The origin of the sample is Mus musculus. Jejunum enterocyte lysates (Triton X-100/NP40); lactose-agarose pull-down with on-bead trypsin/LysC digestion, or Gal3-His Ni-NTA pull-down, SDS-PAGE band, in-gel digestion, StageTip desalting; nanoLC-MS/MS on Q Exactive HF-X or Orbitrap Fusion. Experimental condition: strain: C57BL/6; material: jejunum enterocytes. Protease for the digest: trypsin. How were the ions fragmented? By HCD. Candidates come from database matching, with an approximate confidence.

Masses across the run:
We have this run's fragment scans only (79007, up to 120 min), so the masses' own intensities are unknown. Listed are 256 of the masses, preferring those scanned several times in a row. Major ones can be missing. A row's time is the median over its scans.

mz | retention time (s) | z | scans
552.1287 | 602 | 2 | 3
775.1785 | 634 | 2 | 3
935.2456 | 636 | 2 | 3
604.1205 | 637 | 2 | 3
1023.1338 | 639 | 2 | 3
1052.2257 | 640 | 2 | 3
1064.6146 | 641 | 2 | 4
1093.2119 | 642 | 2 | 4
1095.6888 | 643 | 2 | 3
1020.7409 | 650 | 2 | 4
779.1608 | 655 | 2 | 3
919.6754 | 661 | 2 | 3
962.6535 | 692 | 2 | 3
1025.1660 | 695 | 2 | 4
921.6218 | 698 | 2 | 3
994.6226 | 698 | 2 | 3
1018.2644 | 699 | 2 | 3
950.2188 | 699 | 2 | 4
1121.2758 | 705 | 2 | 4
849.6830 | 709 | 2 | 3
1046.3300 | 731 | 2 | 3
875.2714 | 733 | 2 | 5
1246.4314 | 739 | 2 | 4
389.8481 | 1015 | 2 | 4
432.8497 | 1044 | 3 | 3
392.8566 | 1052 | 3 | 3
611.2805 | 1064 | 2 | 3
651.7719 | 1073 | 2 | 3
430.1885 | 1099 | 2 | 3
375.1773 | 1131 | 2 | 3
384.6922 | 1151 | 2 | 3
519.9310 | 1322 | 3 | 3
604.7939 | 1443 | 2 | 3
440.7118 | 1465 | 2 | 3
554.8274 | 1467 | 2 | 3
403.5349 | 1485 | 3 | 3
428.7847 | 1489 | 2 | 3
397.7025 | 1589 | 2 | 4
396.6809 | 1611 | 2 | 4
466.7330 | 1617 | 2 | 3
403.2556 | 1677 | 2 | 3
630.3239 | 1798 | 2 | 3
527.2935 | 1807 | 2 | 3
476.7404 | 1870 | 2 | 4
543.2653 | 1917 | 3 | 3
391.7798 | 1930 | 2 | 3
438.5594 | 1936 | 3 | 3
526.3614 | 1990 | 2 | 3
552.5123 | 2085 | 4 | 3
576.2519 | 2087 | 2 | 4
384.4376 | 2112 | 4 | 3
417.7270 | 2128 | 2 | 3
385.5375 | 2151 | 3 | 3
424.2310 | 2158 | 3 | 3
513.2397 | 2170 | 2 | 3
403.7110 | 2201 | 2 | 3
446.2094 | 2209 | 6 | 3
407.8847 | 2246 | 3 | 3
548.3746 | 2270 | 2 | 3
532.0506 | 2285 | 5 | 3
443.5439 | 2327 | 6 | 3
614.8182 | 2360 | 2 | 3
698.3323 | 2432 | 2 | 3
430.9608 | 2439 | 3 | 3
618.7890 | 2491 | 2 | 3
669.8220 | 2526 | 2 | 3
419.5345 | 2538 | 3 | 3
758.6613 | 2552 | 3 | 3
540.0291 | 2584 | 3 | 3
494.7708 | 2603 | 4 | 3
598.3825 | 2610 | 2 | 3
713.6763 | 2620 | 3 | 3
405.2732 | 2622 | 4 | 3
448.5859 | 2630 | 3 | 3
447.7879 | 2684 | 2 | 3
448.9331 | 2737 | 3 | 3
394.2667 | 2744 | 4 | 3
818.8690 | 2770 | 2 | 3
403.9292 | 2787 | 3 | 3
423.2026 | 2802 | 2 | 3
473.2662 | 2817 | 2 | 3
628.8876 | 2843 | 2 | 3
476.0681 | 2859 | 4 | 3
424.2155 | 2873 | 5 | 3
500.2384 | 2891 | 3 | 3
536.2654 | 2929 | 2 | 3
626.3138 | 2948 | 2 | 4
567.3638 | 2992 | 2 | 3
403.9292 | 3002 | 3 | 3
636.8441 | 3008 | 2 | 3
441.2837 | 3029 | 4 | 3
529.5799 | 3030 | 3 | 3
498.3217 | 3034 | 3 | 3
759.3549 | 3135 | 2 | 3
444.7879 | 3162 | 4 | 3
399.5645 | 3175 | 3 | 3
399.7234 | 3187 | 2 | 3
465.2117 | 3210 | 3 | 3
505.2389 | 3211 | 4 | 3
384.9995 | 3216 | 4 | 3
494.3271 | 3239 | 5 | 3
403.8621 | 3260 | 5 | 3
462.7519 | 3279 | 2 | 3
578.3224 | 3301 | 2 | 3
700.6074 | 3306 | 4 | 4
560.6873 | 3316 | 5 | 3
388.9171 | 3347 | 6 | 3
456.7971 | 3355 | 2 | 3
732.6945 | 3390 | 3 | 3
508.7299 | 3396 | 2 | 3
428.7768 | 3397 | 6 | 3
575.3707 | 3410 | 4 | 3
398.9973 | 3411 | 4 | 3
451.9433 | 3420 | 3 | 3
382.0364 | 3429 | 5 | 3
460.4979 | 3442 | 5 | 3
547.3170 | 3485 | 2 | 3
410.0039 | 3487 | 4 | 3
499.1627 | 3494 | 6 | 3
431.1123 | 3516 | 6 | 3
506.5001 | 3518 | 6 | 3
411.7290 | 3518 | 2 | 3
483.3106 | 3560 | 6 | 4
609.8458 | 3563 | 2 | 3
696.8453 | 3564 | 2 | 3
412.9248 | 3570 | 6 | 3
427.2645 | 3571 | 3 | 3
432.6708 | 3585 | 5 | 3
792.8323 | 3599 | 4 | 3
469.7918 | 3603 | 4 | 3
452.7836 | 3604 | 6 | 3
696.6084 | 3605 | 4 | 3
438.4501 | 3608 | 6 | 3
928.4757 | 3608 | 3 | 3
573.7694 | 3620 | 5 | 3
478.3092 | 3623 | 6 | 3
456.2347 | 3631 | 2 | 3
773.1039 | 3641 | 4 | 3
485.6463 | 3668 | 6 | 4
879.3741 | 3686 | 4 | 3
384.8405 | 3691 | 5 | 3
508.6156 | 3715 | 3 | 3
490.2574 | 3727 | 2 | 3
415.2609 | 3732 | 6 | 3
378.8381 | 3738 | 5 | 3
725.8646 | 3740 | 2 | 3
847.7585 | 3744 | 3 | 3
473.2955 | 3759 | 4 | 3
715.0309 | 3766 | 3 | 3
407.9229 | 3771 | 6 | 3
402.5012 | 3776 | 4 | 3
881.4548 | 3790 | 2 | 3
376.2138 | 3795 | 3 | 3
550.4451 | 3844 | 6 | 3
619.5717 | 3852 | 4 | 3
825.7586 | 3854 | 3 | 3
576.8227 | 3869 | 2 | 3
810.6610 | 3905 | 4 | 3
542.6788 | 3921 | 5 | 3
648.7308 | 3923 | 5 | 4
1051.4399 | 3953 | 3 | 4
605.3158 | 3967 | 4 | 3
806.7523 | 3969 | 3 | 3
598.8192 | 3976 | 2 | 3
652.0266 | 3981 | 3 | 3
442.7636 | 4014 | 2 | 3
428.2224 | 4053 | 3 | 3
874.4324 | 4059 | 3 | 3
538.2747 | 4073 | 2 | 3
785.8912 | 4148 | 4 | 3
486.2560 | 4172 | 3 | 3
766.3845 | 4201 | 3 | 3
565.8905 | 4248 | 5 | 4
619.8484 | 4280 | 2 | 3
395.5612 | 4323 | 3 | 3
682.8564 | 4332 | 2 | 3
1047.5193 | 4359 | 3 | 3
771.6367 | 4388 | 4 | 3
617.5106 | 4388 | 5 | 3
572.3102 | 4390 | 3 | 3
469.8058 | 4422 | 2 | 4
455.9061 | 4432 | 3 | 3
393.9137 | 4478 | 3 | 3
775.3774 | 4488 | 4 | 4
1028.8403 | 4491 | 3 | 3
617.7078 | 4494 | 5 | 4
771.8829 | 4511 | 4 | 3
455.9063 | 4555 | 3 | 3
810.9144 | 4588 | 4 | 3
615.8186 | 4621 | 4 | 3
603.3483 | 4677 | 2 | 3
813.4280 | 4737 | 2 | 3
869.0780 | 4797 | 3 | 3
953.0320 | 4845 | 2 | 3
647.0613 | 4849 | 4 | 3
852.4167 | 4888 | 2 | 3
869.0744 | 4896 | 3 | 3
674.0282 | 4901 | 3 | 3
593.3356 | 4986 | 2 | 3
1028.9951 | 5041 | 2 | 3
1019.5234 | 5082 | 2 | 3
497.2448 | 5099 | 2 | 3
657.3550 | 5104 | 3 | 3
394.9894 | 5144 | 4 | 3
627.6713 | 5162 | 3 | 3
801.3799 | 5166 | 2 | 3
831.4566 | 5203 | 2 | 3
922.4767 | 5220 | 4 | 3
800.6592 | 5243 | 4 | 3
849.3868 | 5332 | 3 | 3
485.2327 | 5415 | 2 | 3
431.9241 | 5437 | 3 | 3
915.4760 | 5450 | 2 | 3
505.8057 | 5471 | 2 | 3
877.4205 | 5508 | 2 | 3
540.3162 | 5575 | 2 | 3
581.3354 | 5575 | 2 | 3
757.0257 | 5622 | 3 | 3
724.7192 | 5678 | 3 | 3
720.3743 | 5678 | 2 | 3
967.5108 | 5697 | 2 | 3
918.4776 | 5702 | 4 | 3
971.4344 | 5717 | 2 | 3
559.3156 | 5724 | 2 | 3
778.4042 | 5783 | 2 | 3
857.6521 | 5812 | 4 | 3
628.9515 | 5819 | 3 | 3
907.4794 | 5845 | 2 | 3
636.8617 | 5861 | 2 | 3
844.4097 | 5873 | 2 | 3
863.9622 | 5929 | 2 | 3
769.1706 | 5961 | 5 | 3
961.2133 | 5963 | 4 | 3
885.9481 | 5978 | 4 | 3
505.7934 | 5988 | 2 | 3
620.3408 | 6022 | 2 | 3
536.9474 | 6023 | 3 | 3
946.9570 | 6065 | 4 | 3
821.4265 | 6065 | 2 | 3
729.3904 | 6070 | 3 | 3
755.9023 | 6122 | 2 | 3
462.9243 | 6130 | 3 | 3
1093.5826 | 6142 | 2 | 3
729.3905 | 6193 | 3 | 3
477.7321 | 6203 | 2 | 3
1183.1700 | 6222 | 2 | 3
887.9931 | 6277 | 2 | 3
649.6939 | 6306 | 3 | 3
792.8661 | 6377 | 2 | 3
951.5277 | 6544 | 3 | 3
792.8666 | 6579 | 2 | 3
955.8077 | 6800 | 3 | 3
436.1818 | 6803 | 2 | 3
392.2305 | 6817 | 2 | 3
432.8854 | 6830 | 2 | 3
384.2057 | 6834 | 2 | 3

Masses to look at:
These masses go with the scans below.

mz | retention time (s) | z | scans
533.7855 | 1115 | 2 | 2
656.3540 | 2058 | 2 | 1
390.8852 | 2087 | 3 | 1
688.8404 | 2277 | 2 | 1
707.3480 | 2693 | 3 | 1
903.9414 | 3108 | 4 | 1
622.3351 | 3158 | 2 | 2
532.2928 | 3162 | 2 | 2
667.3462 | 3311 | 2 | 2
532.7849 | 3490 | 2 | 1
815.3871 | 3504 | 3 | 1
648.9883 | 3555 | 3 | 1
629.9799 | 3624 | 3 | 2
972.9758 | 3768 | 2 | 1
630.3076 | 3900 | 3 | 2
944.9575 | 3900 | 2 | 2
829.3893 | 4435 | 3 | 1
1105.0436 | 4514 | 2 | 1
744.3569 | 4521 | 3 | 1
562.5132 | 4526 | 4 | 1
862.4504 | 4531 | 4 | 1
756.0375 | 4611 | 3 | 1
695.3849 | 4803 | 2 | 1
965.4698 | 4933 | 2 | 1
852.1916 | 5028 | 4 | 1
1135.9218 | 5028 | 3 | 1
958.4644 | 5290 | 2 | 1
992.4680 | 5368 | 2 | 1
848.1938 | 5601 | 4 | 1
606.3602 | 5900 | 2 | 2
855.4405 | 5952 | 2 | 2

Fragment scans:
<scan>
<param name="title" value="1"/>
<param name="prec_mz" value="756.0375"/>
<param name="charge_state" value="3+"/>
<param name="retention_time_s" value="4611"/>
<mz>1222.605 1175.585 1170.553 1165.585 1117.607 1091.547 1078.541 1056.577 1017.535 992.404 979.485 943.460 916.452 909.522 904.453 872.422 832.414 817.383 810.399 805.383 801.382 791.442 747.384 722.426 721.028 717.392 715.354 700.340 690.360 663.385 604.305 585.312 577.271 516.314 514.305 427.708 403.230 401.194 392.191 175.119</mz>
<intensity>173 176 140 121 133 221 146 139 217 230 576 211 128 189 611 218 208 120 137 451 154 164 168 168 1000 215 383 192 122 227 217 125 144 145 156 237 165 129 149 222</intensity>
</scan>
Candidate: [Carbamidomethyl]-RGTGGVDTAATGSVFDISNLDR [favoured]
Annotated peaks: y8 979.49, b9-H2O++ 427.71, y1 175.12, b9 872.42, y5 604.31, y6 717.39, b10 943.46, y7 832.41, b7 700.34, y11 1222.61, y3 403.23, b8 801.38, b8-H2O++ 392.19, b13-H2O 1170.55, b8++ 401.19, b6 585.31, y10 1165.59

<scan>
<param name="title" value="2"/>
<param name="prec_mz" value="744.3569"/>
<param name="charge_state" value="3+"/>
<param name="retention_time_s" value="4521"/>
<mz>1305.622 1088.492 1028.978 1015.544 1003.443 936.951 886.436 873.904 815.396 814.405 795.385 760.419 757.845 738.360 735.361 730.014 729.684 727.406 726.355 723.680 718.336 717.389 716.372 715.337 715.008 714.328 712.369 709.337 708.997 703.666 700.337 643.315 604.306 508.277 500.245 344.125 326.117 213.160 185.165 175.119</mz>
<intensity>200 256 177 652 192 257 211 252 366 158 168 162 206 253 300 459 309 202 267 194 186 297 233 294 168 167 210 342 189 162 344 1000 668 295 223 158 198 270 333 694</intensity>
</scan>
Candidate: RGTGGVDTAATGSVFDISNLDR plus a sodium ion in place of a proton (+21.982 Da), site not determined [uncertain]
Annotated peaks: b7 643.32, y1 175.12, y5 604.31, b9 815.40, y6 717.39, b8-H2O 726.36, prec-H2O+++ 738.36, y4-NH3 500.25, b10 886.44, b16++ 757.85, b21++ 1028.98

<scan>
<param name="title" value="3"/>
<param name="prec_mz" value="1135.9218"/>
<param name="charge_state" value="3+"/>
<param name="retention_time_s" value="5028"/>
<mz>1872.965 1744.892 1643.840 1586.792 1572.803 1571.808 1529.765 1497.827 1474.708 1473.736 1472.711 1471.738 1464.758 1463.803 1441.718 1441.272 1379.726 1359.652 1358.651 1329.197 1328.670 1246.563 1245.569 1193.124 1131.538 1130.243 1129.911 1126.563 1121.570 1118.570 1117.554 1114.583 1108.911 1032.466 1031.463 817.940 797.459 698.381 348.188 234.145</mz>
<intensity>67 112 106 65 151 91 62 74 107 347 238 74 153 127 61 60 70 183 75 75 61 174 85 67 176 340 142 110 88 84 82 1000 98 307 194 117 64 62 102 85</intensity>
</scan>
Candidate: GLEILTDM[Oxidation]SRPVQLSDRETLLNSATTSLNSK [uncertain]
Annotated peaks: prec-CH4SO+++ 1114.58, prec-NH3+++ 1130.24, b27-NH3++ 1464.76, prec-H2O+++ 1129.91, y15++ 817.94, y3 348.19, y2 234.15, y11-NH3 1118.57, b29++ 1586.79, b28++ 1529.77, b12 1328.67

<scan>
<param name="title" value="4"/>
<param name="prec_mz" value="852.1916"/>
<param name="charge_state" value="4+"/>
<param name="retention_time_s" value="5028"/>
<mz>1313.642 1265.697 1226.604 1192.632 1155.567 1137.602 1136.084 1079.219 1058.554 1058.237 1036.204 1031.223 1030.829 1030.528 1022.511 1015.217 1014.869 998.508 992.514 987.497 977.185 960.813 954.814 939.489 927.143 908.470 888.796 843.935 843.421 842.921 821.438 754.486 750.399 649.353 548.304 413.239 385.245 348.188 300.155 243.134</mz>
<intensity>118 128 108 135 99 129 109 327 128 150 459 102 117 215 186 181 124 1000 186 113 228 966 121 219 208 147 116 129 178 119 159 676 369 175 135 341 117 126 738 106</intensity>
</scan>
Candidate: GLEILTDM[Oxidation]SRPVQLSDRETLLNSATTSLNSK [secure]
Annotated peaks: y27+++ 998.51, y26+++ 960.81, b3 300.16, y28+++ 1036.20, y7 750.40, b4 413.24, y29+++ 1079.22, y19-H2O++ 1030.53, y25+++ 927.14, y10 1022.51, y6 649.35, y8 821.44, y9 908.47, y5 548.30, b21++ 1192.63, y21++ 1137.60, y3 348.19, a4 385.25, y24+++ 888.80, b20++ 1136.08, LE internal 243.13

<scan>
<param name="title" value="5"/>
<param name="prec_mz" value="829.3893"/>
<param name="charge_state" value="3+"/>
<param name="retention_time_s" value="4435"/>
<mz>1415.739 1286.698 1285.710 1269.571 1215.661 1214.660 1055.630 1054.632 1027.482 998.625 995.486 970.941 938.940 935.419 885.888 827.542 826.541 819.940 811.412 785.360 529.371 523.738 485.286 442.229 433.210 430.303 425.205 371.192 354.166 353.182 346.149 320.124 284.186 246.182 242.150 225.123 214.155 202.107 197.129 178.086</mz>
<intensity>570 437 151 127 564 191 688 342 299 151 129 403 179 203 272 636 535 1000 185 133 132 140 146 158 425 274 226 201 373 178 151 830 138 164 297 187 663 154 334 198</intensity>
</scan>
Candidate: [Acetyl]-YNLIAVSNHYGGM[Oxidation]GGGHYTAFAK [outside chance]
Annotated peaks: b2 320.12, b3 433.21, y19++ 970.94, y20++ 1027.48, y17++ 885.89, y18++ 935.42, a1 178.09, y19-CH4SO++ 938.94, y20-CH4SO++ 995.49, y13 1269.57

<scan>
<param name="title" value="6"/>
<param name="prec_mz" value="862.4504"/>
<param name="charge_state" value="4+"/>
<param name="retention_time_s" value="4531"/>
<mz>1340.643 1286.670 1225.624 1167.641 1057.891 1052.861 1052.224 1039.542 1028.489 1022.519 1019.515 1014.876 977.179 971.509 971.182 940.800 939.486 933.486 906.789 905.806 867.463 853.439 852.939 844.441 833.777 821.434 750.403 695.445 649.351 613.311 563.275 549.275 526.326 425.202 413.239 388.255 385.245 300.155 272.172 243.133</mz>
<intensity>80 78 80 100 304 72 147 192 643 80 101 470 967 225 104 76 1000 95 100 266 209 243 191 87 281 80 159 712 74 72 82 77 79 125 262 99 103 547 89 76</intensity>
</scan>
Candidate: GLEILTDM[Carbamidomethyl]SRPVQLSDRETLLNSATTSLNSK [outside chance] / GLEILTD[Carbamidomethyl]MSRPVQLSDRETLLNSATTSLNSK [outside chance]
These differ only in where the modification sits.
Annotated peaks for the first candidate: b3 300.16, b4 413.24, y19++ 1039.54, y7 750.40, a4 385.25, b25+++ 933.49, y10 1022.52, y8 821.43, b5 526.33, y25+++ 940.80, y6 649.35

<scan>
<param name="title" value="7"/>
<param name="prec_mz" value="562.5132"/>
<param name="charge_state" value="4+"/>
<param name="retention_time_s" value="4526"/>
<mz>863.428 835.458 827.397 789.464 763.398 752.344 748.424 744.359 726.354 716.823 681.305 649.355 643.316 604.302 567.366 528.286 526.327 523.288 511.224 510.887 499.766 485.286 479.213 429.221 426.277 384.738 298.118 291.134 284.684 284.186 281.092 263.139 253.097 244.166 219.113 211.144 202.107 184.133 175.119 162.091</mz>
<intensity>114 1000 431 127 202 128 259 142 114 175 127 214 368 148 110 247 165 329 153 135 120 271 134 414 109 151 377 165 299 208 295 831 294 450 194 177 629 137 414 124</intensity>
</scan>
Candidate: RGTGGVDTAATGSVFDISNLDR + a calcium ion in place of two protons (+37.947 Da) (site open) [uncertain]
Annotated peaks: y1 175.12, b5 429.22, b7 643.32, b6 528.29, y13++ 716.82, y5 604.30, b8 744.36, y14++ 752.34, y12++ 681.31, b8-H2O 726.35

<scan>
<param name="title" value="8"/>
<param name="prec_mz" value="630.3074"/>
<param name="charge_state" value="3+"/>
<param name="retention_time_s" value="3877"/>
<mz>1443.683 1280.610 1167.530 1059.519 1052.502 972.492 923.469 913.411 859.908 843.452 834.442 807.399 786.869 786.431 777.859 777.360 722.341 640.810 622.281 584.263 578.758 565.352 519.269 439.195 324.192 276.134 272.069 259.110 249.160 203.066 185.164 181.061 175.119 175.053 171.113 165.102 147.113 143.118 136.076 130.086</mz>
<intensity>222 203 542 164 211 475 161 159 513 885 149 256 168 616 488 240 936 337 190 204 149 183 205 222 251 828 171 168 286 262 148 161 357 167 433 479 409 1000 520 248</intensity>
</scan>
Candidate: AVFQYIDEN[Deamidated]QDRYVK [favoured] / AVFQYIDENQ[Deamidated]DRYVK [outside chance]
These differ only in where the modification sits.
Annotated peaks for the first candidate: a2 143.12, y11++ 722.34, FQ internal 276.13, y9 1167.53, imm. Y 136.08, y13++ 859.91, y12-NH3++ 777.86, b2 171.11, y1 147.11, y10++ 640.81, y1-NH3 130.09, y12-H2O++ 777.36, y11 1443.68, FQY internal 439.20, y8 1052.50, y9++ 584.26, y10 1280.61, y4 565.35

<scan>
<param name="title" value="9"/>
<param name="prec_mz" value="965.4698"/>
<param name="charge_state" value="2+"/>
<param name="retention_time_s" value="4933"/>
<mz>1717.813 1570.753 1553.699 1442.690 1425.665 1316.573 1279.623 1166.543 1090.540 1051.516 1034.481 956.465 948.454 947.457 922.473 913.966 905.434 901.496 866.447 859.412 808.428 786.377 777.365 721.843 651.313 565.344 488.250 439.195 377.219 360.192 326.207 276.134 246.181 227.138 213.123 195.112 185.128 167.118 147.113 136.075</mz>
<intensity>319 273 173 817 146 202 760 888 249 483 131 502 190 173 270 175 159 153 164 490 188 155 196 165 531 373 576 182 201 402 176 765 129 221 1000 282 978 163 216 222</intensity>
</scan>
Candidate: [Acetyl]-AVFQYIDENQDRYVK [probable]
Annotated peaks: b2 213.12, a2 185.13, y9 1166.54, y11 1442.69, FQ internal 276.13, y10 1279.62, b4 488.25, b5 651.31, prec-H2O++ 956.47, y13++ 859.41, y8 1051.52, b3 360.19, y4 565.34, y13 1717.81, b2-H2O 195.11, y12 1570.75, y7 922.47, imm. Y 136.08, y1 147.11, y12-NH3++ 777.37, y6 808.43, FQY internal 439.20, y11++ 721.84, y11-NH3 1425.67, y8-NH3 1034.48, y2 246.18

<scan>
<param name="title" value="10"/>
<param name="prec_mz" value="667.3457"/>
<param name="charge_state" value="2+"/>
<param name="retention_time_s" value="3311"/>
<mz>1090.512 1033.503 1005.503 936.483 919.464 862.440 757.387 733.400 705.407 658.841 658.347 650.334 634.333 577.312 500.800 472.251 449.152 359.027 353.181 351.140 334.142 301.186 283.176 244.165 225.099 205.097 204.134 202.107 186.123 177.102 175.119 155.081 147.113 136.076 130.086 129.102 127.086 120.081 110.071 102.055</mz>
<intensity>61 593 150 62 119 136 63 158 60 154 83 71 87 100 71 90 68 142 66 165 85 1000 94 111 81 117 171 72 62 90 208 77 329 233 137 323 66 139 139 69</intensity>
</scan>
Candidate: RGDIIGVEGNPGK, carrying a sodium ion in place of a proton (+21.982 Da) at an undetermined site [probable]
Annotated peaks: y3 301.19, b10 1033.50, y1 147.11, y1-H2O 129.10, y2 204.13, b3 351.14, b7 733.40, prec-NH3++ 658.84, y1-NH3 130.09, b8 862.44, b9 919.46, b5 577.31, y3-H2O 283.18, y5 472.25, b6 634.33, prec-H2O++ 658.35, PG internal 155.08, imm. E 102.06, PG-CO internal 127.09, y8 757.39, y2-H2O 186.12, a7 705.41

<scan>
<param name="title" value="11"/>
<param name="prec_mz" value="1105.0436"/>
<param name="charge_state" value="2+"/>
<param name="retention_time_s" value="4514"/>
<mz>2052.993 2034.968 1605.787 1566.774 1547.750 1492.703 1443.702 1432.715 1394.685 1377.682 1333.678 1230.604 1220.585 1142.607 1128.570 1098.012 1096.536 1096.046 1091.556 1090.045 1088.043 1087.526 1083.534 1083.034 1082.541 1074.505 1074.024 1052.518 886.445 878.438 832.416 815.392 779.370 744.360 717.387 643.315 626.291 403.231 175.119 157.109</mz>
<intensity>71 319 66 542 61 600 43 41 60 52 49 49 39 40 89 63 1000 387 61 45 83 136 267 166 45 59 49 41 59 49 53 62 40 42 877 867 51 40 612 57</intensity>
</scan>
Candidate: RGTGGVDTAATGSVFDISNLDR [secure]
Annotated peaks: prec-NH3++ 1096.54, y6 717.39, b7 643.32, y1 175.12, b16 1492.70, y15 1566.77, prec-H2O++ 1096.05, b21 2034.97, y21 2052.99, b17 1605.79, b9 815.39, y13 1394.69, b10 886.45, y1-H2O 157.11, y7 832.42, b15 1377.68, b7-NH3 626.29, b14 1230.60, b8 744.36, y3 403.23

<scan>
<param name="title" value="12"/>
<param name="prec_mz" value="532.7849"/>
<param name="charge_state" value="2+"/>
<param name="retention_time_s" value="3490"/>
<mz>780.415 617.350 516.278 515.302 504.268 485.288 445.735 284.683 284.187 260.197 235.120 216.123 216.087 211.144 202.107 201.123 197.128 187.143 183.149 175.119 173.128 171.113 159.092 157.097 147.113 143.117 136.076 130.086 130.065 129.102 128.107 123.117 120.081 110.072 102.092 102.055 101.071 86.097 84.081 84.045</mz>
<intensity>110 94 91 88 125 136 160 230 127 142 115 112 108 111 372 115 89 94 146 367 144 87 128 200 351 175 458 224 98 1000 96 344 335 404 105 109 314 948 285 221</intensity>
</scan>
Candidate: GVQYLN[Deamidated]EIK [probable]
Annotated peaks: a2 129.10, imm. L/I 86.10, imm. Y 136.08, y1 147.11, imm. Q 101.07, imm. K-NH3 84.08, y1-NH3 130.09, imm. E-H2O 84.05, b2 157.10, y7-H2O++ 445.74, y2 260.20, y4 504.27, y6 780.42, imm. E 102.06, y5 617.35

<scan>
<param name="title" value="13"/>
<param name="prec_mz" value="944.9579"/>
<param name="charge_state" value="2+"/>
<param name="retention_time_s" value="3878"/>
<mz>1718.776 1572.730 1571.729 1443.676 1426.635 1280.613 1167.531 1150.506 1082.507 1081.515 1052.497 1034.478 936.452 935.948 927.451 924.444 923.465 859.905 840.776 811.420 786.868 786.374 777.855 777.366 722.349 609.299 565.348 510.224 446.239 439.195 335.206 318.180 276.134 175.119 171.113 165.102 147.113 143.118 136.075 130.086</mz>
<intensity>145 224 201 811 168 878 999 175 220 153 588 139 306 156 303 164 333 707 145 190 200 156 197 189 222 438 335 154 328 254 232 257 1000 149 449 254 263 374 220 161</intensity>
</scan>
Candidate: AVFQYIDEN[Deamidated]QDRYVK [uncertain] / AVFQYIDENQ[Deamidated]DRYVK [uncertain]
These differ only in where the modification sits.
Annotated peaks for the first candidate: FQ internal 276.13, y9 1167.53, y10 1280.61, y11 1443.68, y13++ 859.91, y8 1052.50, b2 171.11, b5 609.30, a2 143.12, y4 565.35, y7 923.47, b4 446.24, prec-NH3++ 936.45, y1 147.11, b3 318.18, FQY internal 439.20, y12 iso1 1572.73, y11++ 722.35, imm. Y 136.08, y12 1571.73, y12-NH3++ 777.86, y12-H2O++ 777.37, y9-NH3 1150.51, y11-NH3 1426.64, y1-NH3 130.09, prec-H2O++ 935.95, y12++ 786.37, y13 1718.78, y8-H2O 1034.48

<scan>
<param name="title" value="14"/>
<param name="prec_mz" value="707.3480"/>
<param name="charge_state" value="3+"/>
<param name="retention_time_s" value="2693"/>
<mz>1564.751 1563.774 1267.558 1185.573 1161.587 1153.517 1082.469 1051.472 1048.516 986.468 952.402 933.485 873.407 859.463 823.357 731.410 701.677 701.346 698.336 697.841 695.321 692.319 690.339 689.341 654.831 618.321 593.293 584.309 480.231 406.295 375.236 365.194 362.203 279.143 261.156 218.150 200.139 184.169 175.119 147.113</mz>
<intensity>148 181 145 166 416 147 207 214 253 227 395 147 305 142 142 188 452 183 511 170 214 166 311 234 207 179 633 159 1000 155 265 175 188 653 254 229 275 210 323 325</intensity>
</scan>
Candidate: RREDSLSDSSQQLQDSLR [probable]
Annotated peaks: b8++ 480.23, b4++ 279.14, prec-NH3+++ 701.68, y10 1161.59, y1 175.12, b15++ 873.41, y3 375.24, b12++ 695.32, y6 731.41, prec-H2O+++ 701.35, y14 1563.77, y5 618.32, y7 859.46
Probably co-isolated: RC[Carbamidomethyl]EFVMEVTNK, charge 2, m/z 706.84; its peaks: y1 147.11, y2 261.16, y3 362.20, b5 692.32, b6 823.36, b7 952.40, b8 1051.47

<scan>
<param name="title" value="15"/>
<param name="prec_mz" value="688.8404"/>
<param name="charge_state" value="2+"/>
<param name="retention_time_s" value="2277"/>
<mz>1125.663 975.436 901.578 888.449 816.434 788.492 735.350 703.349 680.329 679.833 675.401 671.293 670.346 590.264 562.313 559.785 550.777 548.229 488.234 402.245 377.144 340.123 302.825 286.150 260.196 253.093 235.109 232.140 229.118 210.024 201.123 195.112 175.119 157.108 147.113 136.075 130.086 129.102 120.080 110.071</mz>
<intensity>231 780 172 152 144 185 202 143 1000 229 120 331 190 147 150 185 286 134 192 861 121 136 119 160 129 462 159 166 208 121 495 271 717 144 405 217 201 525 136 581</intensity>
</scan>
Candidate: RMMEVAAADVQR [probable]
Annotated peaks: prec-NH3++ 680.33, y3 402.25, b9 975.44, y1 175.12, prec-H2O++ 679.83, y2-NH3 286.15, y1-H2O 157.11, b4 548.23
Probably co-isolated: HDSHLLITNSIK, charge 2, m/z 689.38; its peaks: y1 147.11, b2 253.09, y2 260.20, b3 340.12, b5 590.26, y6 675.40, b6 703.35, y7 788.49, b7 816.43, y10 1125.66

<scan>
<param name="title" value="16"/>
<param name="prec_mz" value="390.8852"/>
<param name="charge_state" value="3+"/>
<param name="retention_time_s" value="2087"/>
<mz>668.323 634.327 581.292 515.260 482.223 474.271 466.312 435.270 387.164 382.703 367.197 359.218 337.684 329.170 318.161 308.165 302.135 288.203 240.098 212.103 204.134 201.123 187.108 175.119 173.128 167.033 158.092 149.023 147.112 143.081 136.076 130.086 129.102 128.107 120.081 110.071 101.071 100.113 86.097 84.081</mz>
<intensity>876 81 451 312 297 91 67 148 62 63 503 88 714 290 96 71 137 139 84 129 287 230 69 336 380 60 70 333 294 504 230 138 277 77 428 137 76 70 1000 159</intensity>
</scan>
Candidate: RPIVAC[Carbamidomethyl]ELGR [uncertain]
Annotated peaks: imm. L/I 86.10, y1 175.12, y4 474.27, y1-NH3 158.09, b4 466.31

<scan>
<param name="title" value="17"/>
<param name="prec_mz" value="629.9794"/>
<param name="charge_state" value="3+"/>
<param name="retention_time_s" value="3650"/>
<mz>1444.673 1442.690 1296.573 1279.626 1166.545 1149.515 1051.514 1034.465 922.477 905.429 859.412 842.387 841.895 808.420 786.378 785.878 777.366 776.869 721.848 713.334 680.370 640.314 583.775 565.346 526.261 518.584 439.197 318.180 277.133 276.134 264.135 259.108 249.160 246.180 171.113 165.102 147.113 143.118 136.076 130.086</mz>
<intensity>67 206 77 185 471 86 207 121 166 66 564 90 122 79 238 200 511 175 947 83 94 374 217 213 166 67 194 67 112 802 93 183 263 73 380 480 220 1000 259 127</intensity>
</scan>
Compared with scan 9, this peptide measures about 42.01 Da lighter. Recurring here: that scan's y4, y7, y8, y9, y10, y11, y11++ and y13++. Shifted by that mass: scan 9's b2 to 171.11, b3 to 318.18.
Candidate: AVFQYIDENQDRYVK [secure]
Annotated peaks: a2 143.12, y11++ 721.85, FQ internal 276.13, y13++ 859.41, y12-NH3++ 777.37, y9 1166.55, b2 171.11, y10++ 640.31, imm. Y 136.08, y12++ iso1 786.38, y1 147.11, y9++ 583.78, y4 565.35, y8 1051.51, y11 1442.69, y12++ 785.88, FQY internal 439.20, y10 1279.63, y12-H2O++ 776.87, y7 922.48, y8++ 526.26, y1-NH3 130.09, y5 680.37, y9-NH3 1149.52, y11-NH3++ 713.33, y2 246.18, b3 318.18

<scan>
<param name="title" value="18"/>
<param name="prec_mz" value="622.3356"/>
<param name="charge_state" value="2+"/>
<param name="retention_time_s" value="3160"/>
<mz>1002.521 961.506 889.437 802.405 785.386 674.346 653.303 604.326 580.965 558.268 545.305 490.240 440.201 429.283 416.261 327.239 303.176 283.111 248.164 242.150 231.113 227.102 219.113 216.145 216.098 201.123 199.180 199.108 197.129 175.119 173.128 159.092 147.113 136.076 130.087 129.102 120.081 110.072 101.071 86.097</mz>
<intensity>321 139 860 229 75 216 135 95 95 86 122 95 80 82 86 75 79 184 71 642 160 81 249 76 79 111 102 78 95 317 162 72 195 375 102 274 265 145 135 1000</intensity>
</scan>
Candidate: AGILSQEELQR [secure]
Annotated peaks: imm. L/I 86.10, y7 889.44, b3 242.15, y8 1002.52, y1 175.12, y6 802.41, y5 674.35, LS-CO internal 173.13, a2 101.07, y4 545.31, LS internal 201.12, y3 416.26, y2 303.18, SQ internal 216.10, y6-NH3 785.39

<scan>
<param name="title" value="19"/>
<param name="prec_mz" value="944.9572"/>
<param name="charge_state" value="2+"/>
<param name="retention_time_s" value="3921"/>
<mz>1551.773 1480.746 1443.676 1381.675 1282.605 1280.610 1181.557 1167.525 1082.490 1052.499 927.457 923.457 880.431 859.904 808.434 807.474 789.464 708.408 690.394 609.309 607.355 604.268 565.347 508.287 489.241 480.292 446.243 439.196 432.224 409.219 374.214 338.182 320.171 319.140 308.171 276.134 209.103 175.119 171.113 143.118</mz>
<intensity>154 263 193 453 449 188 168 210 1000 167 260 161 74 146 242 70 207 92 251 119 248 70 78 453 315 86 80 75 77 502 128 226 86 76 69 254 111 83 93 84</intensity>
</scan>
Compared with scan 17, this peptide measures about 0.98 Da heavier. The peaks in common include scan 17's b2 and y4. Moved by the same mass: that scan's y7 to 923.46, y8 to 1052.50, y9 to 1167.53, y10 to 1280.61, y11 to 1443.68.
Candidate: AVFQYIDEN[Deamidated]QDRYVK [secure]
Annotated peaks: y6 808.43, y9 1167.53, y11 1443.68, y10 1280.61, y8 1052.50, y7 923.46, y13++ 859.90, b5 609.31, b2 171.11, a2 143.12, b4 446.24, y4 565.35, FQY internal 439.20

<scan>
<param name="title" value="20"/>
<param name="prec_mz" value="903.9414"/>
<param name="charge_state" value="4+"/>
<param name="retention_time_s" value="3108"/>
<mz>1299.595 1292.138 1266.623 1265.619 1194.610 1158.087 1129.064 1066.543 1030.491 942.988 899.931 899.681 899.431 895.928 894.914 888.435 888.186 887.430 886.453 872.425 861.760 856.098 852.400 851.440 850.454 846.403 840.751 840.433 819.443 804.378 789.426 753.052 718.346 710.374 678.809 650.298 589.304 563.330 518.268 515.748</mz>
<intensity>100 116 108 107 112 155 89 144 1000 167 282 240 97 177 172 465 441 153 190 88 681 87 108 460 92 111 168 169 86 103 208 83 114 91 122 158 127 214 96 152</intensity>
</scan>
Candidate: FRPQTISRPLM[Oxidation]GLGQADKDEGPGDPSQEAGTQGR [uncertain]
Annotated peaks: y10 1030.49, b24+++ 861.76, prec-NH3++++ iso1 899.93, prec-NH3++++ 899.68, b17++ 942.99, y13++ 650.30, y10++ 515.75, y6 589.30, y14++ 678.81, b24++ 1292.14, y7 718.35, y8 846.40, y13 1299.60, prec-H2O++++ 899.43, y5 518.27, b20++ 1129.06, b20+++ 753.05

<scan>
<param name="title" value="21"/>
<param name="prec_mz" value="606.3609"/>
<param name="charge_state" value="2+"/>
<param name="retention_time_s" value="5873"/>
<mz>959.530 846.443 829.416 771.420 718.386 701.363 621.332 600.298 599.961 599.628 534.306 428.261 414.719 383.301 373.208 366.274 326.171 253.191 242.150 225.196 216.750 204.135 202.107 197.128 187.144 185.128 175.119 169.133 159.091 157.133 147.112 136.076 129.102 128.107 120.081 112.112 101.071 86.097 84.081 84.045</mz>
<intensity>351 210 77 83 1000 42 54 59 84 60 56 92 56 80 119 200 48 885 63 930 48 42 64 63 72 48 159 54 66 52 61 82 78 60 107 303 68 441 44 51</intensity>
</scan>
Candidate: [Delta:H(2)C(2)]-LLLQPSPYVR [favoured]
Annotated peaks: y6 718.39, a2 225.20, b2 253.19, imm. L/I 86.10, y8 959.53, a1 112.11, y7 846.44, b3 366.27, y1 175.12, imm. Y 136.08, y7-NH3 829.42, imm. Q 101.07, LQ internal 242.15, y7-H2O++ 414.72, y4 534.31, y5 621.33, imm. Q-NH3 84.05, y6-NH3 701.36

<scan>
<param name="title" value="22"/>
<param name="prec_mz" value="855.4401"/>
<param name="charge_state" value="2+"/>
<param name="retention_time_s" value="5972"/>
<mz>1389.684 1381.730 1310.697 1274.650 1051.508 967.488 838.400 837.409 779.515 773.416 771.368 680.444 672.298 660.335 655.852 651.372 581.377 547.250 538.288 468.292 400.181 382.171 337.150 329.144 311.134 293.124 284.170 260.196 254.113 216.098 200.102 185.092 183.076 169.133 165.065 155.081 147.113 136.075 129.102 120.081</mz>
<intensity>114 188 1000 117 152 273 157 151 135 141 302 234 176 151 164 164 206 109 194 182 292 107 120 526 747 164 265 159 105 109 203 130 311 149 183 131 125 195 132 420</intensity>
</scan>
Candidate: [Acetyl]-ASQAPSSFQLLYDLK [outside chance]
Annotated peaks: y11 1310.70, b3-H2O 311.13, b3 329.14, imm. F 120.08, b2-H2O 183.08, b4 400.18, QA internal 200.10, imm. Y 136.08, y4 538.29, y12 1381.73, y5 651.37, y11++ 655.85, y2 260.20, PSSFQL internal 660.34, y1-H2O 129.10, PS internal 185.09, y1 147.11, SQ internal 216.10, PSSFQ internal 547.25, b4-H2O 382.17

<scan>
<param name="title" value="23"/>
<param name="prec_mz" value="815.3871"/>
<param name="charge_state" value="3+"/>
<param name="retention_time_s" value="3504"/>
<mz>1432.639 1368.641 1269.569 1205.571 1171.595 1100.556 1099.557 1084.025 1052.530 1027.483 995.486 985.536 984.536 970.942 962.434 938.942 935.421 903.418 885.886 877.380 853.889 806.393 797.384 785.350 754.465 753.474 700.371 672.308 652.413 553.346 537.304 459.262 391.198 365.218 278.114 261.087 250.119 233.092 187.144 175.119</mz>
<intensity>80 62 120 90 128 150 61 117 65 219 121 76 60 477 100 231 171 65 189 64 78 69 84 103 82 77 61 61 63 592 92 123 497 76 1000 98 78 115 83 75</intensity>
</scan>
Candidate: YNLIAVSNHYGGM[Oxidation]GGGHYTAFAK [secure]
Annotated peaks: b2 278.11, b3 391.20, y19++ 970.94, y19-CH4SO++ 938.94, y20++ 1027.48, y17++ 885.89, y18++ 935.42, y20-CH4SO++ 995.49, y13 1269.57, y21++ 1084.03, y15++ 785.35, y19-NH3++ 962.43, b2-NH3 261.09, y5 537.30, y13-CH4SO 1205.57, y14 1432.64, a2 250.12, y17-CH4SO++ 853.89, y3 365.22, y18-CH4SO++ 903.42, y17-NH3++ 877.38, y14-CH4SO 1368.64, y6 700.37
Probably co-isolated: TLNEADC[Carbamidomethyl]ATVPPAIR, charge 2, m/z 814.41; its peaks: y1 175.12, y5 553.35, y6 652.41, y9 984.54, y10 1099.56

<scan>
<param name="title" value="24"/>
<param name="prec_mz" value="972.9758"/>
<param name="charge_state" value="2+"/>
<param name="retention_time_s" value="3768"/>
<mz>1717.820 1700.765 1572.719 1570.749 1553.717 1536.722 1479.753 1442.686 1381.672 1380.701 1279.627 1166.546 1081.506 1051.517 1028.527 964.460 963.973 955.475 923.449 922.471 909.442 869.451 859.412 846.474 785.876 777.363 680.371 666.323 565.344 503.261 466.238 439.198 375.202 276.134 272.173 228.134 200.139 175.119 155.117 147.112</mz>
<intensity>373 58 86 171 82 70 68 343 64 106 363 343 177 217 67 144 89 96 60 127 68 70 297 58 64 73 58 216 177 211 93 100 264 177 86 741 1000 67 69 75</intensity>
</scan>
Compared with scan 17, this peptide measures about 57.02 Da heavier. Shared peaks include scan 17's y5, y7, y8, y9, y10, y11, y12++ and y13++. Moved by the same mass: scan 17's b2 to 228.13, b3 to 375.20.
Candidate: [Carbamidomethyl]-AVFQYIDENQDRYVK [favoured]
Annotated peaks: a2 200.14, b2 228.13, y13 1717.82, y10 1279.63, y9 1166.55, y11 1442.69, y13++ 859.41, b3 375.20, y8 1051.52, b5 666.32, b4 503.26, y4 565.34, FQ internal 276.13, y12 1570.75, prec-NH3++ 964.46, y7 922.47, FQY internal 439.20, prec-H2O++ 963.97, y12-NH3 1553.72, y1 147.11, y12-NH3++ 777.36, b12 1536.72, y12++ 785.88, y5 680.37

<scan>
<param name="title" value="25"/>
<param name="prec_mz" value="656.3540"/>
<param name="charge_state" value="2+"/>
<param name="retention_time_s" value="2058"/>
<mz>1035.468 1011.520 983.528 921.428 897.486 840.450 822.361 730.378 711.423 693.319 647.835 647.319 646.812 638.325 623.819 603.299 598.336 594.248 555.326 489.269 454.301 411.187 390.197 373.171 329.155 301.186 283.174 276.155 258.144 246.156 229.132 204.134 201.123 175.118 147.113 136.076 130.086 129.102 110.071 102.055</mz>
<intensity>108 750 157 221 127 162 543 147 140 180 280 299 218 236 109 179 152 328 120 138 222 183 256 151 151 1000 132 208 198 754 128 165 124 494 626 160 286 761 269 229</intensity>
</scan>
Compared with scan 10, the neutral mass is about 21.98 Da lighter. Recurring here: scan 10's y1, y2 and y3. Moved by the same mass: that scan's b3 to 329.16, b5 to 555.33, b7 to 711.42, b8 to 840.45, b9 to 897.49.
Candidate: RGDIIGVEGNPGK [secure]
Annotated peaks: y3 301.19, y1-H2O 129.10, b10 1011.52, y1 147.11, y1-NH3 130.09, prec-NH3++ 647.84, imm. E 102.06, y2 204.13, b8 840.45, a10 983.53, b3 329.16, b7 711.42, y3-H2O 283.17, b9 897.49, b5 555.33

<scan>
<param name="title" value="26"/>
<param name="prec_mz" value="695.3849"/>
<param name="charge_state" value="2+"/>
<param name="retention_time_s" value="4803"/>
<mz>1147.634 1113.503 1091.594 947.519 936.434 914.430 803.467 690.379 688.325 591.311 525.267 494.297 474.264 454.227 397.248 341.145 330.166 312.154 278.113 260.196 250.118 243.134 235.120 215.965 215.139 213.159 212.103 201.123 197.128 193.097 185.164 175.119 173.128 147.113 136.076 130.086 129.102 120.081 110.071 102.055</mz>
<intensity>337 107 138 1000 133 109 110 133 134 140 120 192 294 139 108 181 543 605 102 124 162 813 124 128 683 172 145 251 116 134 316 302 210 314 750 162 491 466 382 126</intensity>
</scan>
Candidate: LESLPNEIAYLK [secure]
Annotated peaks: y8 947.52, b2 243.13, imm. Y 136.08, a2 215.14, b3-H2O 312.15, b3 330.17, y1-H2O 129.10, y10 1147.63, y1 147.11, y8++ 474.26, SL internal 201.12, SL-CO internal 173.13, y4 494.30, PNE internal 341.15, y1-NH3 130.09, PN internal 212.10, LPNE internal 454.23, PNEIAY internal 688.33, imm. E 102.06, y2 260.20, PNEIA internal 525.27

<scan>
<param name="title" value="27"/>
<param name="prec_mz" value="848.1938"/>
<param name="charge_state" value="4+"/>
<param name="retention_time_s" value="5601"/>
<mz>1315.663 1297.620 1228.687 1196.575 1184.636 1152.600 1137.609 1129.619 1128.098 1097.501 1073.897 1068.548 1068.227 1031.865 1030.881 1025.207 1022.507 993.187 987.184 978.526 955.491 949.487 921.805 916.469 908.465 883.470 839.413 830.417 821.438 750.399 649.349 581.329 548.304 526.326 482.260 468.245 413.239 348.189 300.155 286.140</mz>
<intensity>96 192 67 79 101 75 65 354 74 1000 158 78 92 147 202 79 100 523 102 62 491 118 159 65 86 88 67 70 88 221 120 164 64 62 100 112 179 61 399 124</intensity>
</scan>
Compared with scan 4, this peptide measures about 15.99 Da lighter. The peaks in common include scan 4's y3, y5, y6, y7, y8, y9, y10 and y21++. Shifted by that mass, divided by the ion's charge: scan 4's b20++ to 1128.10, b21++ to 1184.64, y24+++ to 883.47, y25+++ to 921.81, y26+++ to 955.49.
Candidate: GLEILTDMSRPVQLSDRETLLNSATTSLNSK [secure]
Annotated peaks: y27+++ 993.19, y26+++ 955.49, b3 300.16, y7 750.40, y28+++ 1030.88, b4 413.24, y25+++ 921.81, y29+++ 1073.90, y6 649.35, b21++ 1184.64, y10 1022.51, y24-H2O++ 1315.66, y8 821.44, y24+++ 883.47, y9 908.47, b11-NH3 1196.58, b20++ 1128.10, y21++ 1137.61, y5 548.30, b5 526.33, y3 348.19

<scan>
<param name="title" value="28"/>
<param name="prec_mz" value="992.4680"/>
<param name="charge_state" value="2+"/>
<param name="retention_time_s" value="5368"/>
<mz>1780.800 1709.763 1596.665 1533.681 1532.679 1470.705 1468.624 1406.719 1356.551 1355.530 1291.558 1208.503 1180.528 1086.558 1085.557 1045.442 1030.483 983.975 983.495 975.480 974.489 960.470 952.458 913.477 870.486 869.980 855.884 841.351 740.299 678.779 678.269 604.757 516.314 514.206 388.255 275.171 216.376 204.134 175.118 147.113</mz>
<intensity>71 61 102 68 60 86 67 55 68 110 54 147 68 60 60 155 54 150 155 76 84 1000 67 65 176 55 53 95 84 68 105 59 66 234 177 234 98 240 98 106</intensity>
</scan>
Candidate: C[Pyro-carbamidomethyl]VRDPETGFYM[Oxidation]LQLAGK [favoured]
Annotated peaks: prec-CH4SO++ 960.47, y2 204.13, y3 275.17, b4 514.21, y4 388.26, b9 1045.44, b10 1208.50, b11 1355.53, y1 147.11, b11++ 678.27, b13 1596.67, b7 841.35, b6 740.30, b15 1780.80, b13-CH4SO iso1 1533.68, b12 1468.62, y5 516.31, b14 1709.76, y9 1086.56, b13-CH4SO 1532.68, b10++ 604.76

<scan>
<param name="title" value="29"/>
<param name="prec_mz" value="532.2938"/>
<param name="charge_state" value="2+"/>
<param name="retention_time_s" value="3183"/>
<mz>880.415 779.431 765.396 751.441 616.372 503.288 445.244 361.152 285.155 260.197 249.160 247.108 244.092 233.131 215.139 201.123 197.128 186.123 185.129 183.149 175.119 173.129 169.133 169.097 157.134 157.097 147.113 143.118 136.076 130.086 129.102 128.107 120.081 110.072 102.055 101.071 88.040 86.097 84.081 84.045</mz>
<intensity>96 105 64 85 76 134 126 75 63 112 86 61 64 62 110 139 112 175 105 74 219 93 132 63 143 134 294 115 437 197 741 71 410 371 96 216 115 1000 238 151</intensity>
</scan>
Against scan 12, this peptide measures about 0.98 Da lighter. Recurring here: that scan's b2, y1 and y2. Moved by the same mass: scan 12's y4 to 503.29, y5 to 616.37, y6 to 779.43.
Candidate: GVQYLNEIK [secure]
Annotated peaks: imm. L/I 86.10, a2 129.10, imm. Y 136.08, y1 147.11, imm. K-NH3 84.08, imm. Q 101.07, y1-NH3 130.09, imm. E-H2O 84.05, y4 503.29, b2 157.10, y7-H2O++ 445.24, y2 260.20, y6 779.43, imm. E 102.06, y5 616.37, NE internal 244.09, b3 285.16

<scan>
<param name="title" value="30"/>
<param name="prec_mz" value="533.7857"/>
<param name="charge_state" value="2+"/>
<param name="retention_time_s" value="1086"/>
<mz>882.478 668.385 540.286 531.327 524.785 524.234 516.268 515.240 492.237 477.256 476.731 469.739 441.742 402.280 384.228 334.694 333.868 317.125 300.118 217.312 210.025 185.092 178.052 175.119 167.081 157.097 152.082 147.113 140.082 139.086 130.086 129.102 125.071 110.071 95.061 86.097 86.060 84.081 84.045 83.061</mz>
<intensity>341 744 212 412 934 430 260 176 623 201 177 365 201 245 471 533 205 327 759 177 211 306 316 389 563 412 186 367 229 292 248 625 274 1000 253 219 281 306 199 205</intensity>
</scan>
Candidate: [Acetyl]-AADVHEVRK [probable]
Annotated peaks: imm. H 110.07, prec-H2O++ 524.79, b3 300.12, y5 668.39, y1-H2O 129.10, b2-H2O 167.08, y5++ 334.69, y6++ 384.23, a2 157.10, y4 531.33, y1 147.11, y7 882.48, imm. K-NH3 84.08, b2 185.09, a1 86.06, y1-NH3 130.09, y3 402.28, y8++ 477.26, y7++ 441.74, imm. E-H2O 84.05

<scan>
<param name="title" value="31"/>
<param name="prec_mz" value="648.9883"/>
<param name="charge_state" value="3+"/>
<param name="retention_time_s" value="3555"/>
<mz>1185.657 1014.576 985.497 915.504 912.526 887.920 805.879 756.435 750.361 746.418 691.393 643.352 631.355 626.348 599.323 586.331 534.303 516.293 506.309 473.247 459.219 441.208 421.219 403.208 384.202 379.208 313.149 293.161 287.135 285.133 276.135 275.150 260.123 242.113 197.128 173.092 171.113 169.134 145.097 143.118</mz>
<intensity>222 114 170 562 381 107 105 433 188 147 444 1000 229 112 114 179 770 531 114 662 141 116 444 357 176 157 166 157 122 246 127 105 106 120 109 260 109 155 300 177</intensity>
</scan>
Candidate: none found

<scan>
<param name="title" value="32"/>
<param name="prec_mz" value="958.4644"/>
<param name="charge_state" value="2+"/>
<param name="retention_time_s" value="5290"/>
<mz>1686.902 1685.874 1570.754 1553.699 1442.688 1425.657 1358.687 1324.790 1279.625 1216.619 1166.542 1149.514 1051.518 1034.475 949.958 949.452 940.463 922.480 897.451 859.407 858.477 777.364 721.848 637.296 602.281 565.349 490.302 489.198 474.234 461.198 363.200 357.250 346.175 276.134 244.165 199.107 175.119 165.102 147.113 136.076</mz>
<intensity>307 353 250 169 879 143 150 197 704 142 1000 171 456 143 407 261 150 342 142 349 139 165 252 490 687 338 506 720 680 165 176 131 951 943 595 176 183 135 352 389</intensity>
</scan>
Against scan 17, this peptide measures about 28.00 Da heavier. Recurring here: that scan's y4, y7, y8, y9, y10, y11, y11++ and y13++. Moved by the same mass: that scan's b2 to 199.11, b3 to 346.18.
Candidate: [Formyl]-AVFQYIDENQDRYVK [probable]
Annotated peaks: y9 1166.54, b3 346.18, FQ internal 276.13, y11 1442.69, y10 1279.63, b4 474.23, b5 637.30, y8 1051.52, prec-H2O++ iso1 949.96, imm. Y 136.08, y1 147.11, y13++ 859.41, y7 922.48, y4 565.35, prec-H2O++ 949.45, y11++ 721.85, y12 1570.75, b2 199.11, y9-NH3 1149.51, y12-NH3++ 777.36, y11-NH3 1425.66

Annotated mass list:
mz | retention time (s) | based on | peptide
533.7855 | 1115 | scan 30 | [Acetyl]-AADVHEVRK
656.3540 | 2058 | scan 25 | RGDIIGVEGNPGK
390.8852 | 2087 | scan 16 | RPIVAC[Carbamidomethyl]ELGR (uncertain)
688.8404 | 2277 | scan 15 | RMMEVAAADVQR
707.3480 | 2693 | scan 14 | RREDSLSDSSQQLQDSLR
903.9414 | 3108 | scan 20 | FRPQTISRPLM[Oxidation]GLGQADKDEGPGDPSQEAGTQGR (uncertain)
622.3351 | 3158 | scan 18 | AGILSQEELQR
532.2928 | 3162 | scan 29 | GVQYLNEIK
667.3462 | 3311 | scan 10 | RGDIIGVEGNPGK + a sodium ion in place of a proton (+21.982 Da) (site open)
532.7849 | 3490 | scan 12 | GVQYLN[Deamidated]EIK
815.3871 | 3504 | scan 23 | YNLIAVSNHYGGM[Oxidation]GGGHYTAFAK
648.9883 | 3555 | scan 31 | unassigned
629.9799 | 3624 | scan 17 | AVFQYIDENQDRYVK
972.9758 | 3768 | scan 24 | [Carbamidomethyl]-AVFQYIDENQDRYVK (uncertain)
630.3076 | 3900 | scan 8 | AVFQYIDEN[Deamidated]QDRYVK (site uncertain)
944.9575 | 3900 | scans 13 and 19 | AVFQYIDEN[Deamidated]QDRYVK
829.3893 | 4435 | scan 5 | [Acetyl]-YNLIAVSNHYGGM[Oxidation]GGGHYTAFAK (only a guess)
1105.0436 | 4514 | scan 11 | RGTGGVDTAATGSVFDISNLDR
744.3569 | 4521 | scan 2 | RGTGGVDTAATGSVFDISNLDR, carrying a sodium ion in place of a proton (+21.982 Da) at an undetermined site (only a guess)
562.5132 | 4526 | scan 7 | RGTGGVDTAATGSVFDISNLDR with a calcium ion in place of two protons (+37.947 Da) (unlocalised) (only a guess)
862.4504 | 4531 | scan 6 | GLEILTDM[Carbamidomethyl]SRPVQLSDRETLLNSATTSLNSK (only a guess)
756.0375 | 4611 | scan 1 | [Carbamidomethyl]-RGTGGVDTAATGSVFDISNLDR (uncertain)
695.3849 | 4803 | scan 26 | LESLPNEIAYLK
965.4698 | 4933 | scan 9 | [Acetyl]-AVFQYIDENQDRYVK
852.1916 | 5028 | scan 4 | GLEILTDM[Oxidation]SRPVQLSDRETLLNSATTSLNSK
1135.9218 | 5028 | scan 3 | GLEILTDM[Oxidation]SRPVQLSDRETLLNSATTSLNSK (uncertain)
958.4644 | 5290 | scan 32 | [Formyl]-AVFQYIDENQDRYVK
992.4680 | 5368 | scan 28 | C[Pyro-carbamidomethyl]VRDPETGFYM[Oxidation]LQLAGK (uncertain)
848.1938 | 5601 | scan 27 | GLEILTDMSRPVQLSDRETLLNSATTSLNSK
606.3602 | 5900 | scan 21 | [Delta:H(2)C(2)]-LLLQPSPYVR (uncertain)
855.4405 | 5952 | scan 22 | [Acetyl]-ASQAPSSFQLLYDLK (only a guess)